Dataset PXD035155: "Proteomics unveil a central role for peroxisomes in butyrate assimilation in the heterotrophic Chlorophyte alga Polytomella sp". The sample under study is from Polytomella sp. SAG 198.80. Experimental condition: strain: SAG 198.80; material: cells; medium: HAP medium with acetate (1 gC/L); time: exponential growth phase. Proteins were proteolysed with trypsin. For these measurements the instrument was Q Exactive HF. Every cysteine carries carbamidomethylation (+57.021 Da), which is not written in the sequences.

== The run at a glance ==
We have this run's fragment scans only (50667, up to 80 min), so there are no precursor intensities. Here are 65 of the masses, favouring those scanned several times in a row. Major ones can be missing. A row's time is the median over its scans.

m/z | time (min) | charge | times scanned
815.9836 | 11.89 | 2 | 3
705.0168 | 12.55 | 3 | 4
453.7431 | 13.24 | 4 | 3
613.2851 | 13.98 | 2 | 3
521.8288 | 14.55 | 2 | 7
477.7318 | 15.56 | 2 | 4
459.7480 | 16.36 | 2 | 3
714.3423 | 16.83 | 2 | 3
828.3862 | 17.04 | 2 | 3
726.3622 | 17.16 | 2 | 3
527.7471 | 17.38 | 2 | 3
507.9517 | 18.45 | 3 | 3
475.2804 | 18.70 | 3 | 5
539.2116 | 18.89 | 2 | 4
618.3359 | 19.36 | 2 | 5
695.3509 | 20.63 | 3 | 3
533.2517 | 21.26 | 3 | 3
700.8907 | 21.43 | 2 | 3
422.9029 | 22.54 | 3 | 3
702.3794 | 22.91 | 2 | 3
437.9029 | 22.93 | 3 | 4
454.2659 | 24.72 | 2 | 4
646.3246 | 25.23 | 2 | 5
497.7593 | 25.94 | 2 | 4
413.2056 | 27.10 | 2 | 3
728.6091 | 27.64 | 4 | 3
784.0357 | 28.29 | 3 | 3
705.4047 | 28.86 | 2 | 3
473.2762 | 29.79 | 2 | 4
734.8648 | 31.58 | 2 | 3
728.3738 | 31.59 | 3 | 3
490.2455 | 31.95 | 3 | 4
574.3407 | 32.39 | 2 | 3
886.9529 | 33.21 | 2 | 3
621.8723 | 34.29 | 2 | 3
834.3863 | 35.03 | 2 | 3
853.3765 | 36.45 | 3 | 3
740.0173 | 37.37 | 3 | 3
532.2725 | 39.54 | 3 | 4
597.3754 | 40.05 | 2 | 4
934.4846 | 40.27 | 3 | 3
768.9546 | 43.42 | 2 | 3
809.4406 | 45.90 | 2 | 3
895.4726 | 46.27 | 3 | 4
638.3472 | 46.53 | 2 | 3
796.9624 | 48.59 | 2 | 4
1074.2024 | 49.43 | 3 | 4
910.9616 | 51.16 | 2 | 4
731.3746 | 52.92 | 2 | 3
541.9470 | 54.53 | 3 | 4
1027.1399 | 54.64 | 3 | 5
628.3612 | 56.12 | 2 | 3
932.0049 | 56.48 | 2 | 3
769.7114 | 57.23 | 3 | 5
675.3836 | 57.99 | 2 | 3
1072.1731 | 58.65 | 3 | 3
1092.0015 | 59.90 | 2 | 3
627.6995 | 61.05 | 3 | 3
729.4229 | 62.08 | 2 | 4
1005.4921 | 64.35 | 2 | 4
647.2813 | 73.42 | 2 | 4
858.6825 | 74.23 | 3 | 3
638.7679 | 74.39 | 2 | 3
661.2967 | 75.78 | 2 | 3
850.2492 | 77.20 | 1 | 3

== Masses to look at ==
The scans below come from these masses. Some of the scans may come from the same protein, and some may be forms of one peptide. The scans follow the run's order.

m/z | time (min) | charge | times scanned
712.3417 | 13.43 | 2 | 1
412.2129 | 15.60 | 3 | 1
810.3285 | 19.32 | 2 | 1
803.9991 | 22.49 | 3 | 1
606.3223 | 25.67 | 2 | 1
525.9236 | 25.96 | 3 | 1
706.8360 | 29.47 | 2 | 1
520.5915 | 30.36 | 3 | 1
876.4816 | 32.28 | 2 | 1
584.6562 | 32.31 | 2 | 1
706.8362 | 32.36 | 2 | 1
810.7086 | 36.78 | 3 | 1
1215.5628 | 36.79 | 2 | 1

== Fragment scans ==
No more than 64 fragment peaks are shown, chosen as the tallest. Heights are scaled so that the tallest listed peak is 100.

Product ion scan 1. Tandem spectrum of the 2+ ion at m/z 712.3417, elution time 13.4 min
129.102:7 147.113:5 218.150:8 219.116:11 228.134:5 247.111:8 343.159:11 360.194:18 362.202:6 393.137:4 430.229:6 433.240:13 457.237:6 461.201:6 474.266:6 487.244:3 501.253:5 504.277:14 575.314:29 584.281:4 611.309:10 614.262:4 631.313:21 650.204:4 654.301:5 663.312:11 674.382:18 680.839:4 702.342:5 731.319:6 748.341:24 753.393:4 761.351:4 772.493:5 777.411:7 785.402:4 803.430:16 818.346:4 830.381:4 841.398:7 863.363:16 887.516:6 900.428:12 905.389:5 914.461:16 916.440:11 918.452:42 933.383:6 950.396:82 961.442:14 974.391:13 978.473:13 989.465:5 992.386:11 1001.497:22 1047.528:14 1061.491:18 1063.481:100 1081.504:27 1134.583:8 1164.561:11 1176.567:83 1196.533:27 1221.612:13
Rank 1: INDYDEVAAANTK
Chance of being right: 99%
Other candidates: none close
From: Glutamate synthase (PPAR00522_LOCUS19646, A0A7S0VFS1, Polytomella parva)
Annotated peaks:
m/z 129.102: y1-H2O
m/z 147.113: y1
m/z 228.134: b2
m/z 343.159: b3
m/z 362.202: y3
m/z 393.137: internal-NDY
m/z 433.240: y4
m/z 504.277: y5
m/z 575.314: y6
m/z 674.382: y7
m/z 803.430: y8
m/z 918.452: y9
m/z 1081.504: y10
m/z 1196.533: y11
Likely co-fragmented peptide: VPYSHELYAM[Oxidation]AK/2 at m/z 712.85, with y2 218.150, b3 360.194, b5 584.281, y8 978.473, b8 989.465

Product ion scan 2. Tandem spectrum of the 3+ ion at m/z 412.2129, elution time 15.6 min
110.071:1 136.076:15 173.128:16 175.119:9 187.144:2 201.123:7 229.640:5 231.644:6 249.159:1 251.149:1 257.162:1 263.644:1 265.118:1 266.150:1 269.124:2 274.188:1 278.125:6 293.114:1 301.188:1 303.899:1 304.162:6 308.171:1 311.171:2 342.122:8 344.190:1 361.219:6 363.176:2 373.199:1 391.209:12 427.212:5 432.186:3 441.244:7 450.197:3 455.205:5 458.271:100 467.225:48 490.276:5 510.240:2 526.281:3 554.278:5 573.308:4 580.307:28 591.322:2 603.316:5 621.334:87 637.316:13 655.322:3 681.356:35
Rank 1: M[Oxidation]GHLVTLYER
Chance of being right: 99%
Other candidates: none close
From: Glutamate synthase (PPAR00522_LOCUS19646, A0A7S0VFS1, Polytomella parva)
Annotated peaks:
m/z 110.071: Imm-H
m/z 136.076: Imm-Y
m/z 175.119: y1
m/z 278.125: b3-CH4SO
m/z 304.162: y2
m/z 308.171: internal-GHL
m/z 342.122: b3
m/z 391.209: b4-CH4SO
m/z 427.212: a4
m/z 450.197: y3-NH3
m/z 455.205: b4
m/z 467.225: y3
m/z 490.276: b5-CH4SO
m/z 526.281: a5
m/z 554.278: b5
m/z 580.307: y4
m/z 591.322: b6-CH4SO
m/z 637.316: b6-H2O
m/z 655.322: b6
m/z 681.356: y5

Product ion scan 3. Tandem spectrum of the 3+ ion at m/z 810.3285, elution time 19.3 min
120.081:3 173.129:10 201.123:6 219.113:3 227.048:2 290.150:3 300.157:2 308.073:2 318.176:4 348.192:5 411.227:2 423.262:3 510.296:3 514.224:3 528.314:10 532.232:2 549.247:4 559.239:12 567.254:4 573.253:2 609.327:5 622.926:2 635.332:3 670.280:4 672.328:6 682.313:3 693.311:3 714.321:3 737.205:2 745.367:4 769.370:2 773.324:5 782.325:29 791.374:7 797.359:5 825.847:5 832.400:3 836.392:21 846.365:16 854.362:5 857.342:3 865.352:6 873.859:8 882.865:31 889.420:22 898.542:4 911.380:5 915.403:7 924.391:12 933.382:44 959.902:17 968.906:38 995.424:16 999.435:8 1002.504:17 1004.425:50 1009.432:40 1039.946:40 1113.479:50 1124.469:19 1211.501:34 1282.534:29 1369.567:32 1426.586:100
Rank 1: CM[Oxidation]ECGTPFCHQIGSGCPLGNK with an M+3 precursor
Chance of being right: 90%
Other candidates: none close
From: Glutamate synthase (PPAR00522_LOCUS19646, A0A7S0VFS1, Polytomella parva)
Annotated peaks:
m/z 120.081: Imm-F
m/z 308.073: b2
m/z 318.176: y3
m/z 528.314: y5
m/z 714.321: y13(2+)
m/z 737.205: b6-H2O
m/z 745.367: y7
m/z 832.400: y8
m/z 836.392: y15(2+)
m/z 889.420: y9
m/z 1002.504: y10
m/z 1124.469: y20-H2O(2+)

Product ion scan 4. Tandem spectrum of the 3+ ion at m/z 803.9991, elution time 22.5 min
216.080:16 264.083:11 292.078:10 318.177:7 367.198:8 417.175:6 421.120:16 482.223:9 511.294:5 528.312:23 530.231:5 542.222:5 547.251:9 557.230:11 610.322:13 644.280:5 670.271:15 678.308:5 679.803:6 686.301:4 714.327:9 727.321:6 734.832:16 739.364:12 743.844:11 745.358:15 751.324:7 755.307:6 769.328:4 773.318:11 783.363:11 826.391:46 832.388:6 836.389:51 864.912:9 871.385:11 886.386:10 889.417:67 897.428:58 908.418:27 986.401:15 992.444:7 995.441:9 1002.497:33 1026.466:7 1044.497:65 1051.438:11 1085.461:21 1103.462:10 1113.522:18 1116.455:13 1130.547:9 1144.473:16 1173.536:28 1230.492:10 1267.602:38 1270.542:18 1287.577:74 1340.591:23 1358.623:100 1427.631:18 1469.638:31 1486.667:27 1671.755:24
Rank 1: CMECGTPFCHQIGSGCPLGNK
Chance of being right: 99%
Other candidates: none close
From: Glutamate synthase (PPAR00522_LOCUS19646, A0A7S0VFS1, Polytomella parva)
Annotated peaks:
m/z 264.083: a2
m/z 292.078: b2
m/z 318.177: y3
m/z 421.120: b3
m/z 511.294: y5-NH3
m/z 528.312: y5
m/z 670.271: internal-PFCHQ
m/z 714.327: y13(2+)
m/z 745.358: y7
m/z 783.363: internal-PFCHQI
m/z 832.388: y8
m/z 836.389: y15(2+)
m/z 889.417: y9
m/z 995.441: y18(2+)
m/z 1002.497: y10
m/z 1051.438: y19-NH3(2+)
m/z 1113.522: y11-NH3
m/z 1116.455: y20-H2O(2+)
m/z 1130.547: y11
m/z 1267.602: y12
m/z 1427.631: y13
m/z 1671.755: y15

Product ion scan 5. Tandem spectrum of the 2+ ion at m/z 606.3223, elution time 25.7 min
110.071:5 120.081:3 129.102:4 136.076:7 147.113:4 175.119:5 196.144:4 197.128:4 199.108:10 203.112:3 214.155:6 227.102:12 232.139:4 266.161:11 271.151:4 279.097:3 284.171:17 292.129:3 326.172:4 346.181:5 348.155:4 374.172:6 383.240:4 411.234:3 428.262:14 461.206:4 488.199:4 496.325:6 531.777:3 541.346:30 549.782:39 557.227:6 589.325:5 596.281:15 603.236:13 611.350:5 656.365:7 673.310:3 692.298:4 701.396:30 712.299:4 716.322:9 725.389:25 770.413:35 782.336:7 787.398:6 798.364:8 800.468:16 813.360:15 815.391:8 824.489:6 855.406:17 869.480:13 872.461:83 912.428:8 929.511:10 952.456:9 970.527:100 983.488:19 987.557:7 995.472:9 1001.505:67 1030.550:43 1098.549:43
Rank 1: IPEFNDLVHK
Chance of being right: 99%
Other candidates: none close
From: Glutamate synthase (PPAR00522_LOCUS19646, A0A7S0VFS1, Polytomella parva)
Annotated peaks:
m/z 110.071: Imm-H
m/z 120.081: Imm-F
m/z 129.102: y1-H2O
m/z 147.113: y1
m/z 266.161: y2-H2O
m/z 284.171: y2
m/z 374.172: internal-PEF
m/z 383.240: y3
m/z 496.325: y4
m/z 549.782: y9(2+)
m/z 611.350: y5
m/z 716.322: b6
m/z 725.389: y6
m/z 872.461: y7
m/z 983.488: y8-H2O
m/z 1001.505: y8
m/z 1098.549: y9

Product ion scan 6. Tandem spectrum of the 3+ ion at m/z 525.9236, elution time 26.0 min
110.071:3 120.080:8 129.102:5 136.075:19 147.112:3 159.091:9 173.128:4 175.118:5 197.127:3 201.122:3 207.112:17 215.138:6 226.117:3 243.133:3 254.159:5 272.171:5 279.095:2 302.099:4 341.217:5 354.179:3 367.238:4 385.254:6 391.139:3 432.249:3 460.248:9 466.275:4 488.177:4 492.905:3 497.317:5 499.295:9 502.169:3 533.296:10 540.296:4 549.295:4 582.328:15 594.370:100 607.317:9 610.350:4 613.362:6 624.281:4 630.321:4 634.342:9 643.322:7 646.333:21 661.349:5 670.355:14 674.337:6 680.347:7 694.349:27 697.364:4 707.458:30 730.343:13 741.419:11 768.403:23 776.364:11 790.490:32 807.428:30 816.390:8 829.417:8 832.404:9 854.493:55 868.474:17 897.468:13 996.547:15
Rank 1: AYDEGWM[Oxidation]IPRPPK
Chance of being right: 99%
Other candidates: none close
From: Glutamate synthase (PPAR00522_LOCUS19646, A0A7S0VFS1, Polytomella parva)
Annotated peaks:
m/z 129.102: y1-H2O
m/z 136.075: Imm-Y
m/z 147.112: y1
m/z 159.091: Imm-W
m/z 207.112: a2
m/z 302.099: internal-DEG
m/z 341.217: y3
m/z 391.139: internal-GWM[Oxidation]
m/z 488.177: internal-DEGW
m/z 497.317: y4
m/z 549.295: y9(2+)
m/z 594.370: y5
m/z 707.458: y6
m/z 790.490: y7-CH4SO
m/z 854.493: y7

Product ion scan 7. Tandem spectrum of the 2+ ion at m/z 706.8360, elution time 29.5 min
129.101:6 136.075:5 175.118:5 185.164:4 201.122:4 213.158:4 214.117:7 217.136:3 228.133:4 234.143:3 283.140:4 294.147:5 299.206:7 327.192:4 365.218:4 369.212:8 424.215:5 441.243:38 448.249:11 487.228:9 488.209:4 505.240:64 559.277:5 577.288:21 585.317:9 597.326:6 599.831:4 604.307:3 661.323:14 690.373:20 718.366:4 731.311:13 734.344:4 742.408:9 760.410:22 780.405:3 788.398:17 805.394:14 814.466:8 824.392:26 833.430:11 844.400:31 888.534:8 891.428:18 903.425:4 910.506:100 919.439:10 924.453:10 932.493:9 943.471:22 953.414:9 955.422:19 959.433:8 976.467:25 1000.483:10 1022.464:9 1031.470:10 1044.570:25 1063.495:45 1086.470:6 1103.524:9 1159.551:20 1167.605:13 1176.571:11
Rank 1: VGGLMMYGVPNM[Oxidation]K
Chance of being right: 99%
Other candidates: none close
From: Glutamate synthase (PPAR00522_LOCUS19646, A0A7S0VFS1, Polytomella parva)
Annotated peaks:
m/z 129.101: a2
m/z 136.075: Imm-Y
m/z 214.117: b3
m/z 294.147: y2
m/z 441.243: y4-CH4SO
m/z 487.228: y4-H2O
m/z 488.209: y4-NH3
m/z 505.240: y4
m/z 604.307: y5
m/z 661.323: y6
m/z 824.392: y7
m/z 891.428: y8-CH4SO
m/z 955.422: y8
m/z 1086.470: y9

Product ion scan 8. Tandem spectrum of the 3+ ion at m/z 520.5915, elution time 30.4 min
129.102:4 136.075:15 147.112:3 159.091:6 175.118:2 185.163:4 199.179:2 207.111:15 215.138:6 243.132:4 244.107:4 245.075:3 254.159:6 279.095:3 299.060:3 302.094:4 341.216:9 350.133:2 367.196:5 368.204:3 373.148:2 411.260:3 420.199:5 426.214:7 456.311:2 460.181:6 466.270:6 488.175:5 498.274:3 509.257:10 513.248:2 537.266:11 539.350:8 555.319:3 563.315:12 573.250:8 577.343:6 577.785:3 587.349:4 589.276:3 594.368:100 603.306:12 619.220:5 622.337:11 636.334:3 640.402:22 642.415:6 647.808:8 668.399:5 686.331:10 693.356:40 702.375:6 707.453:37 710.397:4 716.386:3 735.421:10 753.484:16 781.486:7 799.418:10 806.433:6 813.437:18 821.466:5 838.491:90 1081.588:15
Compared with scan 6, this peptide measures about 16.00 Da lighter. Recurring here: scan 6's y1, y3, y5 and y6. Shifted by that mass: scan 6's y7 to 838.491.
Rank 1: AYDEGWMIPRPPK
Chance of being right: 99%
Other candidates: none close
From: Glutamate synthase (PPAR00522_LOCUS19646, A0A7S0VFS1, Polytomella parva)
Annotated peaks:
m/z 129.102: y1-H2O
m/z 136.075: Imm-Y
m/z 147.112: y1
m/z 159.091: Imm-W
m/z 207.111: a2
m/z 244.107: internal-GW
m/z 245.075: internal-DE
m/z 254.159: internal-PR
m/z 279.095: internal-YD
m/z 302.094: internal-DEG
m/z 341.216: y3
m/z 350.133: b3
m/z 373.148: internal-EGW
m/z 488.175: internal-DEGW
m/z 577.343: y5-NH3
m/z 594.368: y5
m/z 707.453: y6
m/z 821.466: y7-NH3
m/z 838.491: y7
m/z 1081.588: y9

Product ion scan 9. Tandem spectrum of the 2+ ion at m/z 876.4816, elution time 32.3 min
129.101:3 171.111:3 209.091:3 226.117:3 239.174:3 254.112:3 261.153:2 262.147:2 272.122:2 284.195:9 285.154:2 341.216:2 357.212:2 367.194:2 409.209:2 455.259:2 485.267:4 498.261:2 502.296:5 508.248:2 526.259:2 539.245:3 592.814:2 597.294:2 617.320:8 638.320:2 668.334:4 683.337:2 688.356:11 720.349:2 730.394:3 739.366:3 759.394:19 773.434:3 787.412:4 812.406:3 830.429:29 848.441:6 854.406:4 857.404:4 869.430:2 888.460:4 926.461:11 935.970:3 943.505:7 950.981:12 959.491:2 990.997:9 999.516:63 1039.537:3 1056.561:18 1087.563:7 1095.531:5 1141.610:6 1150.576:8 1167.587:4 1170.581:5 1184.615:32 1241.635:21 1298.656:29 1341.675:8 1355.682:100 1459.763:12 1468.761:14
Rank 1: VAIIGGGPSGLAAADQLNK
Chance of being right: 99%
Other candidates: none close
From: Glutamate synthase (PPAR00522_LOCUS19646, A0A7S0VFS1, Polytomella parva)
Annotated peaks:
m/z 129.101: y1-H2O
m/z 171.111: b2
m/z 261.153: y2
m/z 284.195: b3
m/z 285.154: internal-IGGG
m/z 341.216: internal-IIGG
m/z 357.212: y3-NH3
m/z 485.267: y4-NH3
m/z 502.296: y4
m/z 592.814: y12(2+)
m/z 617.320: y5
m/z 688.356: y6
m/z 759.394: y7
m/z 830.429: y8
m/z 943.505: y9
m/z 1087.563: y11
m/z 1167.587: y12-NH3
m/z 1184.615: y12
m/z 1241.635: y13
m/z 1298.656: y14
m/z 1355.682: y15
m/z 1468.761: y16

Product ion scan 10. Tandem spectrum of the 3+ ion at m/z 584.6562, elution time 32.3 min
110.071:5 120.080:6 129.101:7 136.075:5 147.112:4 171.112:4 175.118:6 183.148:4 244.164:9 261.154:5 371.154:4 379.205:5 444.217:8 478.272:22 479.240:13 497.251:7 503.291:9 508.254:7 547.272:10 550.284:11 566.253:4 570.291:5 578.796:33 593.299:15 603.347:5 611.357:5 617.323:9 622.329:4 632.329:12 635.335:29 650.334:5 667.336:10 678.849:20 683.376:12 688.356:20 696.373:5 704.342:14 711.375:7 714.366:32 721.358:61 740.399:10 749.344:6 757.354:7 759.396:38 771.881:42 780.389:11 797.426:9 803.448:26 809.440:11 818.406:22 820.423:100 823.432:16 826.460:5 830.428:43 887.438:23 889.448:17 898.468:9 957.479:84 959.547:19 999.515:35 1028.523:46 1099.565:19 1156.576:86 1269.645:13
Same neutral mass as scan 9, in a different charge state and at about the same time. Shared peaks include scan 9's b2, y2, y5, y6, y7 and y8.
Rank 1: VAIIGGGPSGLAAADQLNK
Chance of being right: 90%
Other candidates: none close
From: Glutamate synthase (PPAR00522_LOCUS19646, A0A7S0VFS1, Polytomella parva)
Annotated peaks:
m/z 129.101: y1-H2O
m/z 147.112: y1
m/z 171.112: b2
m/z 261.154: y2
m/z 617.323: y5
m/z 688.356: y6
m/z 759.396: y7
m/z 809.440: b10
m/z 830.428: y8

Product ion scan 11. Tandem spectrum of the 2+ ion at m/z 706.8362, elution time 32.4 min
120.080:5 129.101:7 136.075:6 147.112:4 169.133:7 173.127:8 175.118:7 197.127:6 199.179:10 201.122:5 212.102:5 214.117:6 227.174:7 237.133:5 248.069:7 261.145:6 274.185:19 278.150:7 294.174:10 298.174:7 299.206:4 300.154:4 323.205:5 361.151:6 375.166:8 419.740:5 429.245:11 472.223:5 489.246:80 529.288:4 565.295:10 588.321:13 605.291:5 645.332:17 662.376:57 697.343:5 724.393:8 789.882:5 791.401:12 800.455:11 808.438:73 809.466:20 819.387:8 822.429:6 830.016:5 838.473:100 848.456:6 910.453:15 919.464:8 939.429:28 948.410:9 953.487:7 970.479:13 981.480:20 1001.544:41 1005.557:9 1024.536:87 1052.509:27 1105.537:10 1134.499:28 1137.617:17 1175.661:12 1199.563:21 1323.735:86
Rank 1: VGGLM[Oxidation]MYGVPNMK
Chance of being right: 90%
Other candidates: none close
From: Glutamate synthase (PPAR00522_LOCUS19646, A0A7S0VFS1, Polytomella parva)
Annotated peaks:
m/z 129.101: a2
m/z 136.075: Imm-Y
m/z 147.112: y1
m/z 214.117: b3
m/z 278.150: y2
m/z 375.166: y3-NH3
m/z 472.223: y4-NH3
m/z 489.246: y4
m/z 588.321: y5
m/z 645.332: y6
m/z 939.429: y8
m/z 1199.563: y10

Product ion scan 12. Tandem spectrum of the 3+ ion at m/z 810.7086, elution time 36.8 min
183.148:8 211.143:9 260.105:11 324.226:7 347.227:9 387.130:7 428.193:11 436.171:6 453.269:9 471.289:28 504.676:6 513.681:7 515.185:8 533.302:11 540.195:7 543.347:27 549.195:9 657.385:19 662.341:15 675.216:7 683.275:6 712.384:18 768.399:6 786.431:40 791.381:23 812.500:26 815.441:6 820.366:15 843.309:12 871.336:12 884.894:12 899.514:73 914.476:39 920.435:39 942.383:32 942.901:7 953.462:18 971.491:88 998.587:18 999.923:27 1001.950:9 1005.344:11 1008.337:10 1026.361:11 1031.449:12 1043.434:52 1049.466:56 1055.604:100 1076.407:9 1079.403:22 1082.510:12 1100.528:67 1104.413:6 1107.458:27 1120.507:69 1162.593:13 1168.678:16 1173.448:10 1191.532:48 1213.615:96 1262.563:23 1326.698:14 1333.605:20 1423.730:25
Rank 1: VCPAPCEGACCLGVIENPVSIK
Chance of being right: 99%
Other candidates: none close
From: Glutamate synthase (PPAR00522_LOCUS19646, A0A7S0VFS1, Polytomella parva)
Annotated peaks:
m/z 260.105: b2
m/z 347.227: y3
m/z 387.130: internal-PCE
m/z 428.193: b4
m/z 515.185: internal-PCEGA
m/z 543.347: y5
m/z 657.385: y6
m/z 675.216: internal-PCEGAC
m/z 786.431: y7
m/z 871.336: b8
m/z 899.514: y8
m/z 942.383: b9
m/z 998.587: y9
m/z 1055.604: y10
m/z 1168.678: y11

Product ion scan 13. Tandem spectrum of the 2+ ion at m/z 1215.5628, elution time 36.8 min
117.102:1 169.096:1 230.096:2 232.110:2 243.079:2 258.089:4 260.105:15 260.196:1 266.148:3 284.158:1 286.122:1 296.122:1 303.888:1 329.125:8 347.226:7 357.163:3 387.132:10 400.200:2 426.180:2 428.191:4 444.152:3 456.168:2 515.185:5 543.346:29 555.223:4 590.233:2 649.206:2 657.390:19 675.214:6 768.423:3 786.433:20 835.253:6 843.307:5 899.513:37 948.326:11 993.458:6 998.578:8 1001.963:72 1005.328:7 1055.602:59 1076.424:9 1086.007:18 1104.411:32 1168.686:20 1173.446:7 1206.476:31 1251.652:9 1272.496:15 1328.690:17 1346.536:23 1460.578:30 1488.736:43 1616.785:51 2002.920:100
The same neutral mass as scan 12, at another charge and at about the same time. Shared peaks include scan 12's y3, y5, y6, y7, y8, y9, y10 and y11.
Rank 1: VCPAPCEGACCLGVIENPVSIK
Chance of being right: 99%
Other candidates: none close
From: Glutamate synthase (PPAR00522_LOCUS19646, A0A7S0VFS1, Polytomella parva)
Annotated peaks:
m/z 169.096: internal-PA
m/z 230.096: internal-CP-CO
m/z 232.110: a2
m/z 258.089: internal-CP
m/z 260.105: b2
m/z 260.196: y2
m/z 266.148: internal-PAP
m/z 284.158: internal-PVS
m/z 329.125: internal-CPA
m/z 347.226: y3
m/z 387.132: internal-PCE
m/z 400.200: a4
m/z 426.180: internal-CPAP
m/z 428.191: b4
m/z 444.152: internal-PCEG
m/z 515.185: internal-PCEGA
m/z 543.346: y5
m/z 555.223: internal-PAPCE
m/z 657.390: y6
m/z 675.214: internal-PCEGAC
m/z 768.423: y7-H2O
m/z 786.433: y7
m/z 899.513: y8
m/z 993.458: y18-NH3(2+)
m/z 998.578: y9
m/z 1001.963: y18(2+)
m/z 1055.602: y10
m/z 1086.007: y20(2+)
m/z 1168.686: y11
m/z 1488.736: y13
m/z 1616.785: y15
m/z 2002.920: y18

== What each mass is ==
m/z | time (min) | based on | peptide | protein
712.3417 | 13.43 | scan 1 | INDYDEVAAANTK | Glutamate synthase (A0A7S0VFS1)
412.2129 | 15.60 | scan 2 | M[Oxidation]GHLVTLYER | Glutamate synthase (A0A7S0VFS1)
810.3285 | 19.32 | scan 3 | CM[Oxidation]ECGTPFCHQIGSGCPLGNK with an M+3 precursor | Glutamate synthase (A0A7S0VFS1)
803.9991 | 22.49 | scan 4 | CMECGTPFCHQIGSGCPLGNK | Glutamate synthase (A0A7S0VFS1)
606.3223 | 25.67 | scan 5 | IPEFNDLVHK | Glutamate synthase (A0A7S0VFS1)
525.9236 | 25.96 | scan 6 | AYDEGWM[Oxidation]IPRPPK | Glutamate synthase (A0A7S0VFS1)
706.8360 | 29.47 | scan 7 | VGGLMMYGVPNM[Oxidation]K | Glutamate synthase (A0A7S0VFS1)
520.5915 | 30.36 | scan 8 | AYDEGWMIPRPPK | Glutamate synthase (A0A7S0VFS1)
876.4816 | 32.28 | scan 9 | VAIIGGGPSGLAAADQLNK | Glutamate synthase (A0A7S0VFS1)
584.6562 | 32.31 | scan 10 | VAIIGGGPSGLAAADQLNK | Glutamate synthase (A0A7S0VFS1)
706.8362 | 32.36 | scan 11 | VGGLM[Oxidation]MYGVPNMK | Glutamate synthase (A0A7S0VFS1)
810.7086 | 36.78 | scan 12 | VCPAPCEGACCLGVIENPVSIK | Glutamate synthase (A0A7S0VFS1)
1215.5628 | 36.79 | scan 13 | VCPAPCEGACCLGVIENPVSIK | Glutamate synthase (A0A7S0VFS1)

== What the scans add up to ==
- Scans 1, 2, 3, 4, 5, 6, 7, 8, 9, 10, 11, 12 and 13: 8 peptides of Glutamate synthase (PPAR00522_LOCUS19646, A0A7S0VFS1, Polytomella parva). These scans cover residues 55-67, 85-115, 138-159, 169-181, 188-216 and 220-232 of its 538 residues.